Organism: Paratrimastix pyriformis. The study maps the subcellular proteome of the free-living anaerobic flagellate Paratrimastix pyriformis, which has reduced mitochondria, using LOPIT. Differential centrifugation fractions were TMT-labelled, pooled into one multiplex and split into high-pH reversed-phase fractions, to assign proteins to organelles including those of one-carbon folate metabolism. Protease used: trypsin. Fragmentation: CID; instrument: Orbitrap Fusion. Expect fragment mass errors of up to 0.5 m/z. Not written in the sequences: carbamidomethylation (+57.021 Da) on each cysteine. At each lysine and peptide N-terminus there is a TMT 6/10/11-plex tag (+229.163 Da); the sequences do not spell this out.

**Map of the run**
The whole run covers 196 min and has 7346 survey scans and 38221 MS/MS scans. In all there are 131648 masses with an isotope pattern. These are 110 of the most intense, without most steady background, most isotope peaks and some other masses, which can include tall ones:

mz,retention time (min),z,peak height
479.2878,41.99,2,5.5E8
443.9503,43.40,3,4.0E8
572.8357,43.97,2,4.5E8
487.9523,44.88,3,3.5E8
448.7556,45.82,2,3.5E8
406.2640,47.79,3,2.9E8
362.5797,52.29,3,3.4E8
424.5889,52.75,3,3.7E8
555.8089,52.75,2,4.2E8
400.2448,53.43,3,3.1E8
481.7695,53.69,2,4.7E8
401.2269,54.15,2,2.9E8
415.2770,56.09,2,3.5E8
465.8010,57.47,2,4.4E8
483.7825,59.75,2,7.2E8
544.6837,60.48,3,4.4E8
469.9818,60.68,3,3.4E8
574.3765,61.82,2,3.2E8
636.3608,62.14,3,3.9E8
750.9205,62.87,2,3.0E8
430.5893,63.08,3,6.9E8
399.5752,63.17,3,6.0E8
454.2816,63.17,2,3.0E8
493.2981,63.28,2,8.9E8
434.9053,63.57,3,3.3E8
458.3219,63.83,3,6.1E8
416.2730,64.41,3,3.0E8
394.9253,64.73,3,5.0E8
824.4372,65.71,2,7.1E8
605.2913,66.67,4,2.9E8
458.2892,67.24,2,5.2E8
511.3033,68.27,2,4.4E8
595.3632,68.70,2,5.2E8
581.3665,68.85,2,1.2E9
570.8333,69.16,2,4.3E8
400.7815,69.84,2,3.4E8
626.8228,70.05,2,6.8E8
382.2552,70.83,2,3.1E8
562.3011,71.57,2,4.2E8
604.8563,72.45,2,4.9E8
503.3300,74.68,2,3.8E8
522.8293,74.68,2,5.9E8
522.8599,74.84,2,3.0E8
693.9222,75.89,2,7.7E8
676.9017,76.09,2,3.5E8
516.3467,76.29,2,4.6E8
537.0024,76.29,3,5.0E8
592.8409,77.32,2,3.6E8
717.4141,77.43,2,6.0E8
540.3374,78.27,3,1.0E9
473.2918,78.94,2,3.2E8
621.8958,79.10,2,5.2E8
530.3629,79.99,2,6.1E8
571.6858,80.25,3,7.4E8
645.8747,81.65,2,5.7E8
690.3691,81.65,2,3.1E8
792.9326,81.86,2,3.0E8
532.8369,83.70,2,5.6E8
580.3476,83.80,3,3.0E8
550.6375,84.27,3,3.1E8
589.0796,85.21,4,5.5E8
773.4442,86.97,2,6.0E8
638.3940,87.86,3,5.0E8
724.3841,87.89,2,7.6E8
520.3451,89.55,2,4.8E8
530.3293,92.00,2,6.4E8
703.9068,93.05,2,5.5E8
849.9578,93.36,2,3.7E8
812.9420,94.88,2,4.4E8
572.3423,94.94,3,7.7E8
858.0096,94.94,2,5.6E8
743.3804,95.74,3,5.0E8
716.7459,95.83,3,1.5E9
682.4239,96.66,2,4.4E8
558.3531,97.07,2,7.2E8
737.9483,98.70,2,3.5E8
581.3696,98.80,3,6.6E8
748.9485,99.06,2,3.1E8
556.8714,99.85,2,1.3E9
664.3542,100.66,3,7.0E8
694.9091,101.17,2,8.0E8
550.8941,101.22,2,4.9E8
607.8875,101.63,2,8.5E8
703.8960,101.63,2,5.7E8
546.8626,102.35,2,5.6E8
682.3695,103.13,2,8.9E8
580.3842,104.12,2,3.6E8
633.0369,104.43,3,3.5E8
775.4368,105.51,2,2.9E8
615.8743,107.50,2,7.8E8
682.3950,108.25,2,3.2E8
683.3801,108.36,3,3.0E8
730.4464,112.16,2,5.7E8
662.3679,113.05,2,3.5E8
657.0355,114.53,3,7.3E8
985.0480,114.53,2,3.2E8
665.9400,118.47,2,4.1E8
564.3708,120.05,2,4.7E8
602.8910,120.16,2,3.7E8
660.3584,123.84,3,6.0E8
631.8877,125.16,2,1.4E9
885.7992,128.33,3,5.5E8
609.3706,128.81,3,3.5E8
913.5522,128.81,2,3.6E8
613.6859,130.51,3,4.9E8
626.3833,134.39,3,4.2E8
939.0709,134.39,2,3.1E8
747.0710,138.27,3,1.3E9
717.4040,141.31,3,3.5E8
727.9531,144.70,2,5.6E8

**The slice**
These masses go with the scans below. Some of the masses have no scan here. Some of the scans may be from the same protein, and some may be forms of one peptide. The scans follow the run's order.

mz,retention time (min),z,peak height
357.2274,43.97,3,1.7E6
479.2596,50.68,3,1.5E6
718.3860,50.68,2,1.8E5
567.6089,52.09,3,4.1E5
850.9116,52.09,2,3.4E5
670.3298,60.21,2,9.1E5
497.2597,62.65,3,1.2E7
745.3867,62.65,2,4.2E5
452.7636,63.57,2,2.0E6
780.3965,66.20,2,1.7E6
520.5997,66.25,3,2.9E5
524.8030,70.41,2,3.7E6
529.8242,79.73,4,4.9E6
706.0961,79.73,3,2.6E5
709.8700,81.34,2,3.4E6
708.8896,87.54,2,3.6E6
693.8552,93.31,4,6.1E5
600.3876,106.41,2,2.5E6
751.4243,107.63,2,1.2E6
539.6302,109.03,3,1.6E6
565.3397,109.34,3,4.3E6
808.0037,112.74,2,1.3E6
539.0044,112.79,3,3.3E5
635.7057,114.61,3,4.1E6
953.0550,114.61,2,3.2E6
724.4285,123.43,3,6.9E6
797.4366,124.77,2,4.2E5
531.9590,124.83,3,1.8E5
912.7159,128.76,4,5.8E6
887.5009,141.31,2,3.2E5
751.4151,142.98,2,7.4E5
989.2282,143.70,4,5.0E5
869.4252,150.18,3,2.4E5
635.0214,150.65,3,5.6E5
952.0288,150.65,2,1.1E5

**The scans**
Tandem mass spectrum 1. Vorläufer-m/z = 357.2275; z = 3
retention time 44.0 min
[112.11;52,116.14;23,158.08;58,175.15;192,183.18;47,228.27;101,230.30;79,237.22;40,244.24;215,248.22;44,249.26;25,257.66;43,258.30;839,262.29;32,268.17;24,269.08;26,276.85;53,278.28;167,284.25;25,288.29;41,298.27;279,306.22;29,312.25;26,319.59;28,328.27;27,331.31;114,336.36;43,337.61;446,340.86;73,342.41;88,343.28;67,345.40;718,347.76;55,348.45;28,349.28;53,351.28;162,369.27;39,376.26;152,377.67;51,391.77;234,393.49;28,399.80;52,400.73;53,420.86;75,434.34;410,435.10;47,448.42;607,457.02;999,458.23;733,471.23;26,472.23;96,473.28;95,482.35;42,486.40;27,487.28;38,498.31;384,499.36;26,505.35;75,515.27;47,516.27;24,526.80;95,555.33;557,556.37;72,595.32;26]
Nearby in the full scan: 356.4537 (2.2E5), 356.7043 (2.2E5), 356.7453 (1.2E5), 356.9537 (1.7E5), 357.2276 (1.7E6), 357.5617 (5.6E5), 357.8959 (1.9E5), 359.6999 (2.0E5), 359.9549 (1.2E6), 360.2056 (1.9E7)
Matched peaks: 175.15 y1+ +R, 288.29 y2+ +L, 345.40 y3+ +G, 555.33 y5+ +PL, 278.28 y5++, 515.27 b2+ +ER, 258.30 b2++, 391.77 b5++ +PLG, 448.42 b6++ +L, 498.31 b2-NH3+, 331.31 a1+, 351.28 prec-H2O+++, 499.36 b2-NH3+ M+1, 556.37 y5+ M+1
Assignment: ERPLGLR (likely)
Source protein: DNA polymerase epsilon subunit 4 (PAPYR_3148, A0ABQ8UUW9), if the peptide is right

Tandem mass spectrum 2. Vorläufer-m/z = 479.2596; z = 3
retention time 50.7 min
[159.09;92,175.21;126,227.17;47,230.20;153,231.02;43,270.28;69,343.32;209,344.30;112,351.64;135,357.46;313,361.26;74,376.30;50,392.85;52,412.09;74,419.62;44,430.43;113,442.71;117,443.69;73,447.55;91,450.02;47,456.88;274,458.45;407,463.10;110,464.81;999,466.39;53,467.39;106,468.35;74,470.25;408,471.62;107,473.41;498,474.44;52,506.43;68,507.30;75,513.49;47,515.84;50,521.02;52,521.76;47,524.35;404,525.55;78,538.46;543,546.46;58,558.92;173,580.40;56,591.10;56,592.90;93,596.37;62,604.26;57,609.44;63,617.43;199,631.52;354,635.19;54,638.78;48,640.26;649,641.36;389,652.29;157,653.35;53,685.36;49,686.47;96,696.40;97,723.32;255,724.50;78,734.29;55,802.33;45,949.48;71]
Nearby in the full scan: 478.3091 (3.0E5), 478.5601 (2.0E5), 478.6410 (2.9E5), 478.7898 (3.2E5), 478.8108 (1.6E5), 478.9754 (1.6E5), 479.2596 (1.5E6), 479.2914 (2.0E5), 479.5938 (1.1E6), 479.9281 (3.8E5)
Matched peaks: 175.21 y1+ +R, 361.26 y2+ +W, 524.35 y3+ +Y, 652.29 y4+ +Q, 723.32 y5+ +A, 949.48 y7+ +PE, 357.46 b4++, 392.85 b5++ +A, 456.88 b6++ +Q, 538.46 b7++ +Y, 631.52 b8++ +W, 343.32 y2-H2O+, 507.30 y3-NH3+, 470.25 b2-NH3+, 473.41 prec-H2O+++, 159.09 imm. W, 525.55 y3+ M+1, 653.35 y4+ M+1, 724.50 y5+ M+1
Assignment: RTPEAQYWR (confident)
Source protein: U3 small nucleolar RNA-associated protein 15 (PAPYR_1865, A0ABQ8UVH2)

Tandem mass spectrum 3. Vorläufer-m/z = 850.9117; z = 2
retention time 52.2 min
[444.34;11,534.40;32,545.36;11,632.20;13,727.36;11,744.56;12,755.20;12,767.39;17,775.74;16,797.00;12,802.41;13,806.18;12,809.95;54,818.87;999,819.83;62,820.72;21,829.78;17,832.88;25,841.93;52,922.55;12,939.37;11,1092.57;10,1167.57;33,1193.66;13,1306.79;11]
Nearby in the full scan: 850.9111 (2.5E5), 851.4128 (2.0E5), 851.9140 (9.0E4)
Matched peaks: 534.40 y5+, 1167.57 b8+, 841.93 prec-H2O++
Assignment: TITSM[Oxidation]CVEGSQSR (probable)
Source protein: U3 small nucleolar RNA-associated protein 15 (PAPYR_1865, A0ABQ8UVH2)

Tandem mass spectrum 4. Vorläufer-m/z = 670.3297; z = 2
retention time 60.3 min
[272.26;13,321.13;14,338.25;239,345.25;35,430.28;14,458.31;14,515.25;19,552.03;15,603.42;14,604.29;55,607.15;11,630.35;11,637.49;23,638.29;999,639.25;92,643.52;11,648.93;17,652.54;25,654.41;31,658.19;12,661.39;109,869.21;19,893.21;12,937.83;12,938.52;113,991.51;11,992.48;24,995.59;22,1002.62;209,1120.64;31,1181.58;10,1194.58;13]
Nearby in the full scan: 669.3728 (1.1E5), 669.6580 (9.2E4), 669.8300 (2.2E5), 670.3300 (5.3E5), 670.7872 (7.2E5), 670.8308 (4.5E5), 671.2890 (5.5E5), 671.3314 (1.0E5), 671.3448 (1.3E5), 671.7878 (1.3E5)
Matched peaks: 338.25 y2+ +YR, 995.59 y8+, 345.25 b1+ +D, 1002.62 b7+, 661.39 prec-H2O++
Assignment: DLGPQM[Oxidation]DYR (confident)
Source protein: Very-long-chain enoyl-CoA reductase (PAPYR_5589, A0ABQ8UJM7)

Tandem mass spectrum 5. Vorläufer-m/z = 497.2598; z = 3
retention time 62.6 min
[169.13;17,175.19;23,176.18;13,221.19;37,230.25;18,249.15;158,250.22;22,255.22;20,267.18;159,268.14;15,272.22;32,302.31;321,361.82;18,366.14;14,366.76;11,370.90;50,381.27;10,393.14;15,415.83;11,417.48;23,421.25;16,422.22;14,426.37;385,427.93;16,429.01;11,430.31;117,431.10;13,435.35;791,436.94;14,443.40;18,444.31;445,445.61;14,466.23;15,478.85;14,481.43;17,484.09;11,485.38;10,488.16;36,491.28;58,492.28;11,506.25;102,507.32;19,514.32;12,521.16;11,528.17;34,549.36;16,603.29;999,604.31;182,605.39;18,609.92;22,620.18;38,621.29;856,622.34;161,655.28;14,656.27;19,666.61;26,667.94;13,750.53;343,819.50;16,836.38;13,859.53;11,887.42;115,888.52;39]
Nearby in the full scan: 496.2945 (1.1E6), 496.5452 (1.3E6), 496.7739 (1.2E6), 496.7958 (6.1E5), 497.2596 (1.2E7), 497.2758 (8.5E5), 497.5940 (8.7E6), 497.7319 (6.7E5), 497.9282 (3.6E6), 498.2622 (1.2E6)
Matched peaks: 175.19 y1+ +R, 272.22 y2+ +P, 603.29 y5+ +PAY, 302.31 y5++, 370.90 y6++ +H, 621.29 b3+ +YLD, 750.53 b4+ +E, 887.42 b5+ +H, 444.31 b5++, 528.17 b7++ +PA, 609.92 b8++ +Y, 426.37 y7-H2O++, 435.35 y7++ or y3+, 506.25 y4+ or b2+, 491.28 prec-H2O+++, 604.31 y5+ M+1, 622.34 b3+ M+1, 888.52 b5+ M+1
Assignment: YLDEHPAYPR (confident)
Source protein: Very-long-chain enoyl-CoA reductase (PAPYR_5589, A0ABQ8UJM7)

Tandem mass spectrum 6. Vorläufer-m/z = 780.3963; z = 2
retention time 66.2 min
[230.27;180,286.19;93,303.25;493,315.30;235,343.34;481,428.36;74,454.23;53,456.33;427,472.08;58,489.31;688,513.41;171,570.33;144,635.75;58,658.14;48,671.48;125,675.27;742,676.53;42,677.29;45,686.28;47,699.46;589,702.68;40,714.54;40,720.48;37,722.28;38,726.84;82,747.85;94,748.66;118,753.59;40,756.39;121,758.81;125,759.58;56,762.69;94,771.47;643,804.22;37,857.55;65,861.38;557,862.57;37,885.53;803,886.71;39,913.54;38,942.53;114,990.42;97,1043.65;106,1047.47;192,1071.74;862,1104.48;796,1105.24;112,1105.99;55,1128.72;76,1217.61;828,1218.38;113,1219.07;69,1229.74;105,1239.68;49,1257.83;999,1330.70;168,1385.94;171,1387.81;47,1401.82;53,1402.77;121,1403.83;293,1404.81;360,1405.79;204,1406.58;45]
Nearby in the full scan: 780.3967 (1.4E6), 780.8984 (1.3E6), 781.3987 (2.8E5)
Matched peaks: 303.25 y2+ +QR, 489.31 y4+ +GE, 675.27 y6+ +GE, 861.38 y8+ +GE, 990.42 y9+ +E, 1047.47 y10+ +G, 1104.48 y11+ +G, 1217.61 y12+ +L, 343.34 b1+ +L, 456.33 b2+ +L, 513.41 b3+ +G, 570.33 b4+ +G, 699.46 b5+ +E, 756.39 b6+ +G, 885.53 b7+ +E, 942.53 b8+ +G, 1071.74 b9+ +E, 1128.72 b10+ +G, 1257.83 b11+ +E, 286.19 y2-NH3+, 1239.68 b11-H2O+, 315.30 a1+, 428.36 a2+, 671.48 a5+, 857.55 a7+, 1043.65 a9+, 771.47 prec-H2O++, 862.57 y8+ M+1, 886.71 b7+ M+1
Assignment: LLGGEGEGEGEQR (confident)
Source protein: DNA polymerase alpha subunit B (PAPYR_1453, A0ABQ8UTE1)

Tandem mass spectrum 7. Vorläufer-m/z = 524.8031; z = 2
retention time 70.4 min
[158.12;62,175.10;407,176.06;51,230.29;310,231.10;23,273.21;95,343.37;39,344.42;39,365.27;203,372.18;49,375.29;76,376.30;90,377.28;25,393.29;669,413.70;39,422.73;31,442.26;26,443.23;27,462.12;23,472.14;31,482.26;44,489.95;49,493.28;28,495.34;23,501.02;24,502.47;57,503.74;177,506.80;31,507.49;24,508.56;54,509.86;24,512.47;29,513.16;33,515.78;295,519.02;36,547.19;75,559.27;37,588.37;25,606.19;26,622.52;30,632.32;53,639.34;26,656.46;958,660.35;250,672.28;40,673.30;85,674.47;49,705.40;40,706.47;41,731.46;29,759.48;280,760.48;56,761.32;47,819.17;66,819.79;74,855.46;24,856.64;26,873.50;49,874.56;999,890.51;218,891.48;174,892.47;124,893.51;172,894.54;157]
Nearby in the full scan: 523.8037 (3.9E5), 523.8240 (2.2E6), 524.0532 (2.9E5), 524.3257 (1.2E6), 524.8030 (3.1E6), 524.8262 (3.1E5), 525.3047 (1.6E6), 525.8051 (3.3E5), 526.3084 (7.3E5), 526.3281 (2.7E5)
Matched peaks: 175.10 y1+ +R, 502.47 y4+ +LVD, 559.27 y5+ +G, 656.46 y6+ +P, 393.29 b1+ +Y, 660.35 b4+ +PGL, 759.48 b5+ +V, 874.56 b6+ +D, 158.12 y1-NH3+, 273.21 y2-NH3+, 372.18 y3-NH3+, 639.34 y6-NH3+, 856.64 b6-H2O+, 365.27 a1+, 515.78 prec-H2O++, 760.48 b5+ M+1
Assignment: YPGLVDR (confident)
Source protein: Vacuolar fusion protein CCZ1 (PAPYR_6170, A0ABQ8UG25)

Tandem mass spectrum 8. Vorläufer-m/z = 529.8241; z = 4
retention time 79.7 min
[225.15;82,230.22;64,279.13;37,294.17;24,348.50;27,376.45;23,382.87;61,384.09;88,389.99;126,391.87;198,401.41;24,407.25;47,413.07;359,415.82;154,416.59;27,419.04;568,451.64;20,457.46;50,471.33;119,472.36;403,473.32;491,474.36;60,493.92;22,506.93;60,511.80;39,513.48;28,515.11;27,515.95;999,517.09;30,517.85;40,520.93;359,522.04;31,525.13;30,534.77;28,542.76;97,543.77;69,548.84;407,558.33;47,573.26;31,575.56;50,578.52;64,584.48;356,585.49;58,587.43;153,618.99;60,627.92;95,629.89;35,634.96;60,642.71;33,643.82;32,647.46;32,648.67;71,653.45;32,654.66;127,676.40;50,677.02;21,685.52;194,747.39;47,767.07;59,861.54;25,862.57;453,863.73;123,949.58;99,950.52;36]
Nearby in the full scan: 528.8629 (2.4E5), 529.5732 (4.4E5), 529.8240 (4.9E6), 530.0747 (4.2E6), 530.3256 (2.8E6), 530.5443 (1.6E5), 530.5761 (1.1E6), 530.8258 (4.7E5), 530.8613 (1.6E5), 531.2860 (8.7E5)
Matched peaks: 376.45 y1+ +K, 473.32 y2+ +P, 415.82 y3++ +K, 472.36 y4++ +L, 515.95 y5++ +S, 389.99 y6+++ +H, 627.92 y7++ +S, 419.04 y7+++, 685.52 y8++ +D, 767.07 y9++ +Y, 471.33 b2+ +IQ, 862.57 b5+ +IYD, 949.58 b6+ +S, 587.43 b8++ +HS, 548.84 b10+++ +LK, 584.48 b3+ or y6++, 474.36 y2+ M+1, 863.73 b5+ M+1, 950.52 b6+ M+1
Assignment: IQIYDSHSLKPK (confident)
Source protein: U3 small nucleolar RNA-associated protein 15 (PAPYR_1865, A0ABQ8UVH2)

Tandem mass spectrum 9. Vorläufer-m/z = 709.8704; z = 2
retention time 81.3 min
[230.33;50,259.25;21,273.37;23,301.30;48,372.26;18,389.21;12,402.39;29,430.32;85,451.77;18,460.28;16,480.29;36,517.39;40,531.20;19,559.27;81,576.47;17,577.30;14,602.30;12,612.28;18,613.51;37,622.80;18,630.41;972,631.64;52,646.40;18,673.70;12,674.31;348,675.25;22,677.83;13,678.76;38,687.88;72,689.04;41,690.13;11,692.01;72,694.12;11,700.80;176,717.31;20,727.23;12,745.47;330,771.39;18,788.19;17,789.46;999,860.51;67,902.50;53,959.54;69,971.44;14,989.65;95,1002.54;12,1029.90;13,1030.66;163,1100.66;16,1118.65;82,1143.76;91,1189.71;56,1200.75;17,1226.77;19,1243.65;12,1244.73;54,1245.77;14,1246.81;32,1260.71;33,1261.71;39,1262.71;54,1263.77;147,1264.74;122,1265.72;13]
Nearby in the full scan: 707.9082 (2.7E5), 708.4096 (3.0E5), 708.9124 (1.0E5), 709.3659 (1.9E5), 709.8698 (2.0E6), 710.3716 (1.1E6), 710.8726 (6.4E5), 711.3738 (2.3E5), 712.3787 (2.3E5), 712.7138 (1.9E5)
Matched peaks: 517.39 y5+, 630.41 y6+ +L, 745.47 y7+ +D, 860.51 y8+ +D, 989.65 y9+ +E, 1118.65 y10+ +E, 301.30 b1+ +A, 430.32 b2+ +E, 559.27 b3+ +E, 674.31 b4+ +D, 789.46 b5+ +D, 902.50 b6+ +L, 959.54 b7+ +G, 1030.66 b8+ +A, 1143.76 b9+ +L, 1244.73 b10+ +T, 613.51 y6-NH3+, 273.37 a1+, 402.39 a2+, 700.80 prec-H2O++, 675.25 b4+ M+1, 1245.77 b10+ M+1
Assignment: AEEDDLGALTR (confident)
Source protein: U3 small nucleolar RNA-associated protein 15 (PAPYR_1865, A0ABQ8UVH2)

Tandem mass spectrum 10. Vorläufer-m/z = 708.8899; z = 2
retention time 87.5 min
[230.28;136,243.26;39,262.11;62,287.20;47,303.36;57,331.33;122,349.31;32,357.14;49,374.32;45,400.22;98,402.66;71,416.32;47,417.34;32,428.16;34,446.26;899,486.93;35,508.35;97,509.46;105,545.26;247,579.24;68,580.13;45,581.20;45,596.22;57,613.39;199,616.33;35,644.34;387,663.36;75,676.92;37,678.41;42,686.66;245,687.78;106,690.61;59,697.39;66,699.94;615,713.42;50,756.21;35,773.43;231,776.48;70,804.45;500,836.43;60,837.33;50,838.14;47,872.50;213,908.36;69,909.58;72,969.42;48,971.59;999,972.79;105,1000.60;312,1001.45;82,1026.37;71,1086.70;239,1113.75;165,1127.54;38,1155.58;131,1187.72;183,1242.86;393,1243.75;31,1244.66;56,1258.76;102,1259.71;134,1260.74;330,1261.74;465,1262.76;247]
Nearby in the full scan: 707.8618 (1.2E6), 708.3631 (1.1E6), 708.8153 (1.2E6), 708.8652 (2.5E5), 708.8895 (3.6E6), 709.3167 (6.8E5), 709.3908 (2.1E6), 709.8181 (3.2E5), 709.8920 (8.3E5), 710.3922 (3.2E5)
Matched peaks: 613.39 y5+, 773.43 y6+ +C, 872.50 y7+ +V, 971.59 y8+ +V, 1086.70 y9+ +D, 331.33 b1+ +T, 446.26 b2+ +D, 545.26 b3+ +V, 644.34 b4+ +V, 804.45 b5+ +C, 1000.60 b7+ +PV, 1113.75 b8+ +L, 1242.86 b9+ +E, 287.20 y2-NH3+, 400.22 y3-NH3+, 303.36 a1+, 616.33 a4+, 776.48 a5+, 699.94 prec-H2O++, 1001.45 b7+ M+1, 1243.75 b9+ M+1
Assignment: TDVVCPVLER (confident)
Source protein: F-box domain-containing protein (PAPYR_1809, A0ABQ8UY73)

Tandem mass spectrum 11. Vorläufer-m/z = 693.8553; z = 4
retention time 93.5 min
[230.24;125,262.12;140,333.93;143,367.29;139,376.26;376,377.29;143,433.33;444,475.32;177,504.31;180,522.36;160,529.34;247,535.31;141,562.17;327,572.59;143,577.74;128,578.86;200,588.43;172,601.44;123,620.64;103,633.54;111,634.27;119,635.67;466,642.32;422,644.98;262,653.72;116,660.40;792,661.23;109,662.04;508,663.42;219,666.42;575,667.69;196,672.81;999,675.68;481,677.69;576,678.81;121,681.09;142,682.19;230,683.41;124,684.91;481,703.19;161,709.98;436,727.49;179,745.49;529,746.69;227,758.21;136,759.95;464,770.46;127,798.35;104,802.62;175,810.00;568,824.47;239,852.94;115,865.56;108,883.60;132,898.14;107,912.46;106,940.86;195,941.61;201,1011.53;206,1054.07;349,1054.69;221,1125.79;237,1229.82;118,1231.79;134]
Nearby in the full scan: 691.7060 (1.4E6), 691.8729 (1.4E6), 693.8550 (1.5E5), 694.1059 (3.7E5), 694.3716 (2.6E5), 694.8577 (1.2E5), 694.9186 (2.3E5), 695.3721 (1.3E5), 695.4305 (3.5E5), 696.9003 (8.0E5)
Matched peaks: 522.36 y9++, 578.86 y10++ +L, 660.40 y11++ +Y, 709.98 y12++ +V, 745.49 y13++ +A, 810.00 y14++ +E, 883.60 y15++ +F, 940.86 y16++ +D, 1054.07 y18++ +PE, 703.19 y18+++, 367.29 b1+ +H, 535.31 b3+ +PA, 666.42 b4+ +M, 333.93 b4++, 504.31 b7++ +PED, 577.74 b8++ +F, 642.32 b9++ +E, 677.69 b10++ +A, 727.49 b11++ +V, 865.56 b13++ +YL
Assignment: HPAMPEDFEAVYLPTTNRPTTR (confident)
Source protein: F-box domain-containing protein (PAPYR_1809, A0ABQ8UY73)

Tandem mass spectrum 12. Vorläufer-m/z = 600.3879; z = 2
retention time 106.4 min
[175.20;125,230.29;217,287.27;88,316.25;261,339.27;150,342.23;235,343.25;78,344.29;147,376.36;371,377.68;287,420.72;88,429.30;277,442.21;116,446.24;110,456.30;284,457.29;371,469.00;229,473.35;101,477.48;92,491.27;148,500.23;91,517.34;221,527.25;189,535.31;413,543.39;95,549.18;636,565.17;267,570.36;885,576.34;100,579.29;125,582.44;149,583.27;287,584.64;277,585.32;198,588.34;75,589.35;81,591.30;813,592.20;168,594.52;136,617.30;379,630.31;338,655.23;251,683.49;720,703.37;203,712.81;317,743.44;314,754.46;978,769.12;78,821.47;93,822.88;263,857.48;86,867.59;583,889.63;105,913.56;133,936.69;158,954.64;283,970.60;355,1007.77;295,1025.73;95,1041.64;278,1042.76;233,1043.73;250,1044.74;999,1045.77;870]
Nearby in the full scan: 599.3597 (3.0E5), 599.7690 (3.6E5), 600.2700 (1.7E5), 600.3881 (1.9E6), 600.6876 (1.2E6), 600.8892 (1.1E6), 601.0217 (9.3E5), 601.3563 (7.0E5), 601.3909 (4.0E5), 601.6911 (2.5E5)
Matched peaks: 175.20 y1+ +R, 446.24 y4+ +LSA, 517.34 y5+ +A, 630.31 y6+ +I, 743.44 y7+ +I, 913.56 y9+ +GL, 287.27 b1+ +G, 344.29 b2+ +G, 457.29 b3+ +L, 570.36 b4+ +I, 683.49 b5+ +I, 754.46 b6+ +A, 867.59 b7+ +L, 954.64 b8+ +S, 1025.73 b9+ +A, 500.23 y5-NH3+, 936.69 b8-H2O+, 316.25 a2+, 429.30 a3+, 591.30 prec-H2O++
Assignment: GGLIIALSAR (confident)
Source protein: U3 small nucleolar RNA-associated protein 15 (PAPYR_1865, A0ABQ8UVH2)

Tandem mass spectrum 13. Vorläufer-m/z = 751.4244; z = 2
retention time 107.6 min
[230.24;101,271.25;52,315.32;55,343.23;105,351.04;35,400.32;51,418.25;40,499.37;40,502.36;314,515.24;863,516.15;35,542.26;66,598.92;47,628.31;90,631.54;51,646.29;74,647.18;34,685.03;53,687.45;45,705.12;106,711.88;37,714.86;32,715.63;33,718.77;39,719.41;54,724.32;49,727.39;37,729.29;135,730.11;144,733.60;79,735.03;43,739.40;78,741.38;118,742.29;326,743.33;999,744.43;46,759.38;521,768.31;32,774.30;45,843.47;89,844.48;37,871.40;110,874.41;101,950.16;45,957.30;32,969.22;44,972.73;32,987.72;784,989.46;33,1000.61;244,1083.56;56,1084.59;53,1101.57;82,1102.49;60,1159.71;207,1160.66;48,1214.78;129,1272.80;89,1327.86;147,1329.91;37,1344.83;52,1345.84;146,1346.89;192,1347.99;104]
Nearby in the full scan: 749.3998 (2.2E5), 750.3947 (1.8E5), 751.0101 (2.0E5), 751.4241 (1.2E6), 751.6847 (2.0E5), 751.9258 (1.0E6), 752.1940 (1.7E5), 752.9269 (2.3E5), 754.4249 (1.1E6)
Matched peaks: 502.36 y4+, 631.54 y5+ +E, 759.38 y6+ +Q, 874.41 y7+ +D, 987.72 y8+ +I, 1159.71 y10+ +GD, 343.23 b1+ +L, 400.32 b2+ +G, 515.24 b3+ +D, 628.31 b4+ +I, 743.33 b5+ +D, 871.40 b6+ +Q, 1000.61 b7+ +E, 1101.57 b8+ +T, 1214.78 b9+ +L, 1327.86 b10+ +I, 271.25 y2-NH3+, 741.38 y6-H2O+, 1083.56 b8-H2O+, 315.32 a1+, 843.47 a6+, 742.29 prec-H2O++, 516.15 b3+ M+1, 744.43 b5+ M+1, 1160.66 y10+ M+1
Assignment: LGDIDQETLIR (confident)
Source protein: F-box domain-containing protein (PAPYR_1809, A0ABQ8UY73)

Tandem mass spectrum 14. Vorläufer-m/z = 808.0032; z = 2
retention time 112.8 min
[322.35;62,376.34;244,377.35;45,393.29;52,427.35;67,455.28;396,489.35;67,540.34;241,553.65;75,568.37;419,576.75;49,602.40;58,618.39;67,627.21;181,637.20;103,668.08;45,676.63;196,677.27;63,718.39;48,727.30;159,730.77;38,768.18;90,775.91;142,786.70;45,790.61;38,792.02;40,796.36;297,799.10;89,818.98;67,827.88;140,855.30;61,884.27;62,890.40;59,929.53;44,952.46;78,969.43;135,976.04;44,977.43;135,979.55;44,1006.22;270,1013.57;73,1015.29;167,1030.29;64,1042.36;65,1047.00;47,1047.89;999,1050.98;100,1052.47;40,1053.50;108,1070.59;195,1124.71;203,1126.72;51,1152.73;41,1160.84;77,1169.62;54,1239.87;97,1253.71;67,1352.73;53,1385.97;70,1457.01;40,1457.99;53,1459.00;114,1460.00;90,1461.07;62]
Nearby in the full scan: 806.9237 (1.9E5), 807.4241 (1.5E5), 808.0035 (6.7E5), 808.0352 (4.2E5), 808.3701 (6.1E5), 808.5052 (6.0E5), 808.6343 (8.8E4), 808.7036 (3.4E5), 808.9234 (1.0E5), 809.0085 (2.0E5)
Matched peaks: 376.34 y1+ +K, 489.35 y2+ +L, 602.40 y3+ +I, 1047.89 y7+, 1160.84 y8+ +I, 455.28 b2+ +PQ, 568.37 b3+ +I, 1013.57 b7+, 1126.72 b8+ +I, 1239.87 b9+ +L, 427.35 a2+, 540.34 a3+, 799.10 prec-H2O++, 377.35 y1+ M+1
Assignment: PQIPGYQILK (confident)
Source protein: MAP/microtubule affinity-regulating kinase 3 (PAPYR_3677, A0ABQ8UQG4)

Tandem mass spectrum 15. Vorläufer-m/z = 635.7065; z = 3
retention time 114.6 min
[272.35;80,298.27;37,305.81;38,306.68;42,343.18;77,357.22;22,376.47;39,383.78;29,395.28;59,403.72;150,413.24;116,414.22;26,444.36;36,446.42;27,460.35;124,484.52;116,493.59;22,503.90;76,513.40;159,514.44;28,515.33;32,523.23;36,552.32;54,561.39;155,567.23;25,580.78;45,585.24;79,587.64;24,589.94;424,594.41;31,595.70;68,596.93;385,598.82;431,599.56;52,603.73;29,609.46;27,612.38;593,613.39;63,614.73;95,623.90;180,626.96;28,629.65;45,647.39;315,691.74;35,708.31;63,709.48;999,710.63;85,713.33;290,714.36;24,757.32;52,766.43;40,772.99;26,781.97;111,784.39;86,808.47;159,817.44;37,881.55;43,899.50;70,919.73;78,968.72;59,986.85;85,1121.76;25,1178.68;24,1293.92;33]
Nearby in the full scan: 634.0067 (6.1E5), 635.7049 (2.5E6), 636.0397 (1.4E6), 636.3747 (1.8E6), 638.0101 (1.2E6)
Matched peaks: 272.35 y2+ +PR, 343.18 y3+ +A, 444.36 y4+ +T, 515.33 y5+ +A, 612.38 y6+ +P, 713.33 y7+ +T, 784.39 y8+ +A, 899.50 y9+ +D, 598.82 y12++ +PLS, 513.40 b3+ +AIV, 709.48 b5+ +PV, 403.72 b6++ +P, 919.73 b7+ +L, 460.35 b7++, 503.90 b8++ +S, 1121.76 b9+ +D, 561.39 b9++, 596.93 b10++ +A, 1293.92 b11+ +T, 647.39 b11++, 781.97 b14++ +PAT, 594.41 y6-H2O+, 589.94 y12-H2O++, 808.47 b15-H2O++, 514.44 b3+ M+1, 613.39 y6+ M+1, 710.63 b5+ M+1, 714.36 y7+ M+1
Assignment: AIVPVPLSDATPATAPR (confident)
Source protein: Uncharacterized protein (PAPYR_2785, A0ABQ8UU95)

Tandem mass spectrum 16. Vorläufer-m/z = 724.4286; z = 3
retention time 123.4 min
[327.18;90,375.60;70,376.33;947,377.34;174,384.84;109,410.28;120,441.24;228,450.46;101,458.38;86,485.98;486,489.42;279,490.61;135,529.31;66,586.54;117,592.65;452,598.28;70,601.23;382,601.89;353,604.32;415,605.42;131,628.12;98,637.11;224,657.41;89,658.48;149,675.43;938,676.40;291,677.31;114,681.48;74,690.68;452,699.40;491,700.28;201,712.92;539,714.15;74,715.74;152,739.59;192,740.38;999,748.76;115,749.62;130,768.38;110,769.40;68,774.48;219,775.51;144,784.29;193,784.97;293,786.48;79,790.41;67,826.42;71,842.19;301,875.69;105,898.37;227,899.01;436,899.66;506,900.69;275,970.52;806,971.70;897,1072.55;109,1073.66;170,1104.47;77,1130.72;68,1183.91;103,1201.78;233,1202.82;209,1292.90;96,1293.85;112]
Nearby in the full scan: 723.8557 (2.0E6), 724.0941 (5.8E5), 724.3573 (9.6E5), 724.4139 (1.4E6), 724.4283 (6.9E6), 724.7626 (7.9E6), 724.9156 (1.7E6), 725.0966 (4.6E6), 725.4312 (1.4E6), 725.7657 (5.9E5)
Matched peaks: 376.33 y1+ +K, 489.42 y2+ +L, 604.32 y3+ +D, 675.43 y4+ +A, 774.48 y5+ +V, 875.69 y6+ +T, 1104.47 y8+ +TQ, 1201.78 y9+ +P, 601.23 y9++, 637.11 y10++ +A, 458.38 b2+ +EV, 786.48 b5+ +QLS, 899.66 b6+ +I, 450.46 b6++, 970.52 b7+ +A, 485.98 b7++, 842.19 b14++, 657.41 y4-H2O+, 658.48 y4-NH3+, 681.48 b4-H2O+, 768.38 b5-H2O+, 690.68 b11-H2O++, 699.40 b4+ or b11++, 377.34 y1+ M+1, 605.42 y3+ M+1, 676.40 y4+ M+1, 900.69 b6+ M+1, 1202.82 y9+ M+1
Assignment: EVQLSIAPTQTVADLK (confident)
Source protein: Very-long-chain enoyl-CoA reductase (PAPYR_5589, A0ABQ8UJM7)

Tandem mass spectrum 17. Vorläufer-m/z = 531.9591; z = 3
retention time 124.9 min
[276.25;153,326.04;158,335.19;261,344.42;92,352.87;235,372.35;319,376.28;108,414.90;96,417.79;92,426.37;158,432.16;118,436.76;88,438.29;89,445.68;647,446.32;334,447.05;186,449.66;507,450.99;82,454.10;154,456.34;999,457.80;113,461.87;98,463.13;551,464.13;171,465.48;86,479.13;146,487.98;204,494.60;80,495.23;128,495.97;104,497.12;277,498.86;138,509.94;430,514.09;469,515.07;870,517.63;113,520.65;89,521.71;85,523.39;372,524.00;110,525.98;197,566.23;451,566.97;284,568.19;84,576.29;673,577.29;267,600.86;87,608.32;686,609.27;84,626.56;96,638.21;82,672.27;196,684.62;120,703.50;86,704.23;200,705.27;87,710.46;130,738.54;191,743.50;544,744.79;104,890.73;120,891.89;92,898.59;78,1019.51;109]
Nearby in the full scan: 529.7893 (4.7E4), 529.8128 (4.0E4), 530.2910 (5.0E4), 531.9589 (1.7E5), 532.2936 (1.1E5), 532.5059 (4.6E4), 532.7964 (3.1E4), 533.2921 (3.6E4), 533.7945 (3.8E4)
Matched peaks: 335.19 y2+ +CR, 463.13 y3+ +Q, 576.29 y4+ +L, 704.23 y5+ +Q, 352.87 y5++, 426.37 y6++ +F, 461.87 y7++ +A, 672.27 b4+, 743.50 b5+ +A, 372.35 b5++, 445.68 b6++ +F, 509.94 b7++ +Q, 566.23 b8++ +L, 710.46 b10++ +QC, 464.13 y3+ M+1, 577.29 y4+ M+1, 705.27 y5+ M+1
Assignment: SLLEAFQLQCR (confident)
Source protein: Serine/threonine-protein kinase CTR1 (PAPYR_5854, A0ABQ8UP09)

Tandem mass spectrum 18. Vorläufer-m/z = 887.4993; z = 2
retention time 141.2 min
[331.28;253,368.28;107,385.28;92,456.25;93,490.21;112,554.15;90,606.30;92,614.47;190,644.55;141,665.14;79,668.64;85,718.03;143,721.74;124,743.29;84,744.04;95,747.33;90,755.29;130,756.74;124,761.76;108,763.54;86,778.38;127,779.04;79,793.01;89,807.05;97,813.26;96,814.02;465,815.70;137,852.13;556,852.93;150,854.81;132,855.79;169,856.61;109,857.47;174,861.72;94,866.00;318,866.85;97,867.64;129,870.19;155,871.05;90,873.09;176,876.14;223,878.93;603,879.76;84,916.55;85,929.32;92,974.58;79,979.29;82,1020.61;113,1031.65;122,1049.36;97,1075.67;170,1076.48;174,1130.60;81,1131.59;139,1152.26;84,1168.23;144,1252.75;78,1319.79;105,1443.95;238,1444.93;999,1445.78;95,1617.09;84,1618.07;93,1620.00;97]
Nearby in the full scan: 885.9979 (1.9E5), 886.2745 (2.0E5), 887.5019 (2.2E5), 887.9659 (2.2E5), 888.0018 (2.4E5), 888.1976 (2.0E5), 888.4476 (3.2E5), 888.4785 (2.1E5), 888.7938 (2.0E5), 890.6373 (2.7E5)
Matched peaks: 385.28 y3+ +PIR, 456.25 y4+ +A, 668.64 y6+ +VL, 1031.65 y9+ +FES, 1130.60 y10+ +V, 1443.95 y13+ +PSE, 331.28 b1+ +T, 644.55 b4+ +PSE, 743.29 b5+ +V, 368.28 y3-NH3+, 867.64 y8-NH3+, 665.14 y12-H2O++, 878.93 prec-H2O++
Assignment: TPSEVFESVLAPIR (likely)
Source protein: DNA polymerase alpha subunit B (PAPYR_1453, A0ABQ8UTE1), if the peptide is right

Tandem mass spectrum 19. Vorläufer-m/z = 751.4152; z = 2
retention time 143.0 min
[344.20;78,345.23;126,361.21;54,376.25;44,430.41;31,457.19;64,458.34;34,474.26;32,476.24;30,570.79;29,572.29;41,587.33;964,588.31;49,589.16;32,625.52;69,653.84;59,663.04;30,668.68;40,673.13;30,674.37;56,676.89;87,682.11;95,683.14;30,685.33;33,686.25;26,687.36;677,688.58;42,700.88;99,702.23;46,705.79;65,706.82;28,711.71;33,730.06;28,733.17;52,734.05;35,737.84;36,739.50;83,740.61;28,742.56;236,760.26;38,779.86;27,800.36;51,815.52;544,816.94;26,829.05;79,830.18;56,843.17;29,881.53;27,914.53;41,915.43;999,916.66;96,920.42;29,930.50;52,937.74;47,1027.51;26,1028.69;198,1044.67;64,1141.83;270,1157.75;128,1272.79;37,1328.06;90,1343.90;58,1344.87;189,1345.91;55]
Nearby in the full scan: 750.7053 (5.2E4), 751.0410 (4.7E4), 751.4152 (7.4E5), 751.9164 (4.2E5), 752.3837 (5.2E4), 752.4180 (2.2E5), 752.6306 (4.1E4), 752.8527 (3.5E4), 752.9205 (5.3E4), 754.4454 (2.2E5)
Matched peaks: 361.21 y2+ +WR, 474.26 y3+ +L, 587.33 y4+ +L, 1157.75 y10+, 345.23 b1+ +D, 915.43 b7+, 1028.69 b8+ +L, 1141.83 b9+ +L, 1328.06 b10+ +W, 344.20 y2-NH3+, 742.56 prec-H2O++, 588.31 y4+ M+1
Assignment: DAVLGDDLLWR (probable); or DAVGLDDLLWR (unlikely)
Source protein: F-box domain-containing protein (PAPYR_1809, A0ABQ8UY73)

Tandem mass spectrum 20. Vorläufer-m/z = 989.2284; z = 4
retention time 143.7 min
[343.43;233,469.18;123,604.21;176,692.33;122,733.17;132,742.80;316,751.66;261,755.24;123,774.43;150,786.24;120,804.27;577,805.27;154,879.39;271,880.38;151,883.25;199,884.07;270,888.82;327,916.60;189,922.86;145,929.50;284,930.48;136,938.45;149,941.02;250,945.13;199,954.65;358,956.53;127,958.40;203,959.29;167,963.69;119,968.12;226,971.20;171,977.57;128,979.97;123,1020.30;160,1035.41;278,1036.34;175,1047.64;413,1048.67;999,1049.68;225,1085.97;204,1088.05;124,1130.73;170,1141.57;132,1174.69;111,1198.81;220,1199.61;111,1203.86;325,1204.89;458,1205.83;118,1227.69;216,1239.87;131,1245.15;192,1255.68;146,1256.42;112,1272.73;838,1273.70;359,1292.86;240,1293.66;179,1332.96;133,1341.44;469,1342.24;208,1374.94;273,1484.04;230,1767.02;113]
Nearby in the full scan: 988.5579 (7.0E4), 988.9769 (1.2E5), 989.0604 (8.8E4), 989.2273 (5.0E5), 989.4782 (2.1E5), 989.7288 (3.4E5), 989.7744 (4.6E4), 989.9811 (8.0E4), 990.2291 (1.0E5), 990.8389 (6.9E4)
Matched peaks: 343.43 y3+ +PAR, 604.21 y6+ +GGF, 751.66 y7+ +F, 879.39 y8+ +Q, 1035.41 y10+ +GV, 1239.87 y12+ +GF, 1484.04 y14+ +PF, 742.80 y14++, 1292.86 y26++, 1341.44 y27++ +P, 804.27 b6+, 1272.73 b11+, 954.65 b8-H2O+, 1255.68 b11-NH3+, 805.27 b6+ M+1, 880.38 y8+ M+1, 1036.34 y10+ M+1, 1273.70 b11+ M+1
Assignment: DEATSAPAEGNPPGGNPNPANPANPFGFGVQFGGFPAR selected as M+1 (likely); or DEATSAPAEGNPPGGNPNPANPAN[Deamidated]PFGFGVQFGGFPAR (unlikely)
Source protein: F-box domain-containing protein (PAPYR_1809, A0ABQ8UY73)

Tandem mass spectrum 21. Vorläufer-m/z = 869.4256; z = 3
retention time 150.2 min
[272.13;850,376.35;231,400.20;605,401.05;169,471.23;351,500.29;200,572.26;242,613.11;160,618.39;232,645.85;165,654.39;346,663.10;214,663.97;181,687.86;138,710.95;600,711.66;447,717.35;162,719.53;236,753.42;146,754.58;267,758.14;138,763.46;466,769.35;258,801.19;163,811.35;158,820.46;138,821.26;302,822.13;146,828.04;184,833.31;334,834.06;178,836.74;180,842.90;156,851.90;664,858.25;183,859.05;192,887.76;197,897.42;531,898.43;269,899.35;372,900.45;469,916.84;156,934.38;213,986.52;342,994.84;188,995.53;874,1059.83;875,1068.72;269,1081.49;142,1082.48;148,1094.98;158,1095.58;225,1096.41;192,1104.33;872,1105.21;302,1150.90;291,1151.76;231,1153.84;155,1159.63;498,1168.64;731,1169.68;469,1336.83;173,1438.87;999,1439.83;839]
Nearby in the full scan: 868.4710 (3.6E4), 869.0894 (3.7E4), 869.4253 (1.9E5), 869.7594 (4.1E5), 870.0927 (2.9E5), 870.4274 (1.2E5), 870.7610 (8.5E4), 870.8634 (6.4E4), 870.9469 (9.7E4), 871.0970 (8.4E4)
Matched peaks: 272.13 y2+ +PR, 400.20 y3+ +Q, 471.23 y4+ +A, 618.39 y5+ +F, 719.53 y6+ +T, 833.31 y7+ +N, 934.38 y8+ +T, 1081.49 y9+ +F, 1168.64 y10+ +S, 717.35 b5+, 763.46 b12++, 836.74 b13++ +F, 887.76 b14++ +T, 994.84 b16++ +NT, 1068.72 b17++ +F, 1104.33 b18++ +A, 654.39 b10-H2O++, 710.95 b11-H2O++, 754.58 b12-H2O++, 828.04 b13-H2O++, 1094.98 b18-H2O++, 401.05 y3+ M+1, 1169.68 y10+ M+1
Assignment: MADIGFCEATISFTNTFAQPR (confident)
Source protein: Vacuolar fusion protein CCZ1 (PAPYR_6170, A0ABQ8UG25)

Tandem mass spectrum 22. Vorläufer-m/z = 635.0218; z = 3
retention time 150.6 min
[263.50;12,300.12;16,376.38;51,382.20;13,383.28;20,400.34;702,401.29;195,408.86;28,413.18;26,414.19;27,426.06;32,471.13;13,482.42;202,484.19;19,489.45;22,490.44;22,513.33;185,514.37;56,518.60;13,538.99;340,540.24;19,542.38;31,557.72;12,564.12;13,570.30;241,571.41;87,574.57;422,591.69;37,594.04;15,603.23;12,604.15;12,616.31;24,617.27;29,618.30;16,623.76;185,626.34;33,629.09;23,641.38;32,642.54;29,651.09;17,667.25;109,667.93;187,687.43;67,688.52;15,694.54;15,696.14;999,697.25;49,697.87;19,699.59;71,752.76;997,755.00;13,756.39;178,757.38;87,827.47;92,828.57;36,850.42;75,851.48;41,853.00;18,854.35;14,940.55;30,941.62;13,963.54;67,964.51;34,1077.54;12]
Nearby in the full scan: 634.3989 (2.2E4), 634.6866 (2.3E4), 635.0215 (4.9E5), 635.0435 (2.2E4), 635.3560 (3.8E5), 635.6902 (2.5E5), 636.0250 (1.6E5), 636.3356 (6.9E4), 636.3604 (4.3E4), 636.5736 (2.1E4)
Matched peaks: 400.34 y3+ +PQR, 513.33 y4+ +L, 570.30 y5+ +G, 641.38 y6+ +A, 756.39 y7+ +D, 827.47 y8+ +A, 414.19 y8++, 940.55 y9+ +L, 616.31 b4+, 687.43 b5+ +A, 850.42 b6+ +Y, 963.54 b7+ +L, 482.42 b7++, 538.99 b8++ +L, 574.57 b9++ +A, 667.25 b11++ +DA, 696.14 b12++ +G, 752.76 b13++ +L, 383.28 y3-NH3+, 401.29 y3+ M+1, 514.37 y4+ M+1, 571.41 y5+ M+1, 688.52 b5+ M+1, 757.38 y7+ M+1, 828.57 y8+ M+1, 851.48 b6+ M+1, 941.62 y9+ M+1, 964.51 b7+ M+1
Assignment: ADSLAYLLADAGLPQR (confident)
Source protein: F-box domain-containing protein (PAPYR_1809, A0ABQ8UY73)

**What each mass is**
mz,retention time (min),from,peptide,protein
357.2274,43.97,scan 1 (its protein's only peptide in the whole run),ERPLGLR (uncertain),"DNA polymerase epsilon subunit 4 (A0ABQ8UUW9), if the peptide is right (rests on one peptide)"
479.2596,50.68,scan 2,RTPEAQYWR,U3 small nucleolar RNA-associated protein 15 (A0ABQ8UVH2)
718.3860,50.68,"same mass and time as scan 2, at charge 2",RTPEAQYWR,U3 small nucleolar RNA-associated protein 15 (A0ABQ8UVH2)
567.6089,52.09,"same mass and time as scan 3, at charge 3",TITSM[Oxidation]CVEGSQSR,U3 small nucleolar RNA-associated protein 15 (A0ABQ8UVH2)
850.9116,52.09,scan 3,TITSM[Oxidation]CVEGSQSR,U3 small nucleolar RNA-associated protein 15 (A0ABQ8UVH2)
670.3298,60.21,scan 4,DLGPQM[Oxidation]DYR,Very-long-chain enoyl-CoA reductase (A0ABQ8UJM7)
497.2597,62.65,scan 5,YLDEHPAYPR,Very-long-chain enoyl-CoA reductase (A0ABQ8UJM7)
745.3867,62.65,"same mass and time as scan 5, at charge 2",YLDEHPAYPR,Very-long-chain enoyl-CoA reductase (A0ABQ8UJM7)
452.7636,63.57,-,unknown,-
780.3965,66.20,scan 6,LLGGEGEGEGEQR,DNA polymerase alpha subunit B (A0ABQ8UTE1)
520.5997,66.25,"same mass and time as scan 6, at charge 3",LLGGEGEGEGEQR,DNA polymerase alpha subunit B (A0ABQ8UTE1)
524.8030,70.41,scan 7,YPGLVDR,Vacuolar fusion protein CCZ1 (A0ABQ8UG25)
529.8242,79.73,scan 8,IQIYDSHSLKPK,U3 small nucleolar RNA-associated protein 15 (A0ABQ8UVH2)
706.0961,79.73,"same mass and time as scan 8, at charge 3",IQIYDSHSLKPK,U3 small nucleolar RNA-associated protein 15 (A0ABQ8UVH2)
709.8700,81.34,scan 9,AEEDDLGALTR,U3 small nucleolar RNA-associated protein 15 (A0ABQ8UVH2)
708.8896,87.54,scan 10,TDVVCPVLER,F-box domain-containing protein (A0ABQ8UY73)
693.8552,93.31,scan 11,HPAMPEDFEAVYLPTTNRPTTR,F-box domain-containing protein (A0ABQ8UY73)
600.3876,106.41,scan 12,GGLIIALSAR,U3 small nucleolar RNA-associated protein 15 (A0ABQ8UVH2)
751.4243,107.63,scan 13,LGDIDQETLIR,F-box domain-containing protein (A0ABQ8UY73)
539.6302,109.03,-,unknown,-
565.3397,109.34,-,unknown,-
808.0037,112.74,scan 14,PQIPGYQILK,MAP/microtubule affinity-regulating kinase 3 (A0ABQ8UQG4)
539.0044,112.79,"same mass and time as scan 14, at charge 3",PQIPGYQILK,MAP/microtubule affinity-regulating kinase 3 (A0ABQ8UQG4)
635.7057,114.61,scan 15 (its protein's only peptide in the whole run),AIVPVPLSDATPATAPR,Uncharacterized protein (A0ABQ8UU95) (rests on one peptide)
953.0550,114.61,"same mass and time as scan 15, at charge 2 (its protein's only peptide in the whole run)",AIVPVPLSDATPATAPR,Uncharacterized protein (A0ABQ8UU95) (rests on one peptide)
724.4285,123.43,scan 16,EVQLSIAPTQTVADLK,Very-long-chain enoyl-CoA reductase (A0ABQ8UJM7)
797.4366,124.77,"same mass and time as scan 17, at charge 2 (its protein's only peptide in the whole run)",SLLEAFQLQCR,Serine/threonine-protein kinase CTR1 (A0ABQ8UP09) (rests on one peptide)
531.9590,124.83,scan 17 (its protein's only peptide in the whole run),SLLEAFQLQCR,Serine/threonine-protein kinase CTR1 (A0ABQ8UP09) (rests on one peptide)
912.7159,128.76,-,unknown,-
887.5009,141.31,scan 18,TPSEVFESVLAPIR (uncertain),"DNA polymerase alpha subunit B (A0ABQ8UTE1), if the peptide is right"
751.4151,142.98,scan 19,DAVLGDDLLWR,F-box domain-containing protein (A0ABQ8UY73)
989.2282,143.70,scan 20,DEATSAPAEGNPPGGNPNPANPANPFGFGVQFGGFPAR selected as M+1 (uncertain),F-box domain-containing protein (A0ABQ8UY73)
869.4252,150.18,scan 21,MADIGFCEATISFTNTFAQPR,Vacuolar fusion protein CCZ1 (A0ABQ8UG25)
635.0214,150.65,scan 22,ADSLAYLLADAGLPQR,F-box domain-containing protein (A0ABQ8UY73)
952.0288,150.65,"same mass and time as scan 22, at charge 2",ADSLAYLLADAGLPQR,F-box domain-containing protein (A0ABQ8UY73)

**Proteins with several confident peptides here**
- Scans 2, 3, 8, 9 and 12: 5 peptides of U3 small nucleolar RNA-associated protein 15 (PAPYR_1865, A0ABQ8UVH2). These scans cover residues 53-61, 96-107, 298-310, 369-379 and 473-482 of its 606 residues.
- Scans 4, 5 and 16: 3 peptides of Very-long-chain enoyl-CoA reductase (PAPYR_5589, A0ABQ8UJM7). These scans cover residues 25-40, 105-113 and 306-315 of its 325 residues.
- Scans 7 and 21: 2 peptides of Vacuolar fusion protein CCZ1 (PAPYR_6170, A0ABQ8UG25). These scans cover residues 43-49 and 233-253 of its 638 residues.
- Scans 10, 11, 13, 19, 20 and 22: 6 peptides of F-box domain-containing protein (PAPYR_1809, A0ABQ8UY73). These scans cover residues 163-173, 239-248, 623-644, 1425-1435, 1706-1721 and 1805-1842 of its 1918 residues.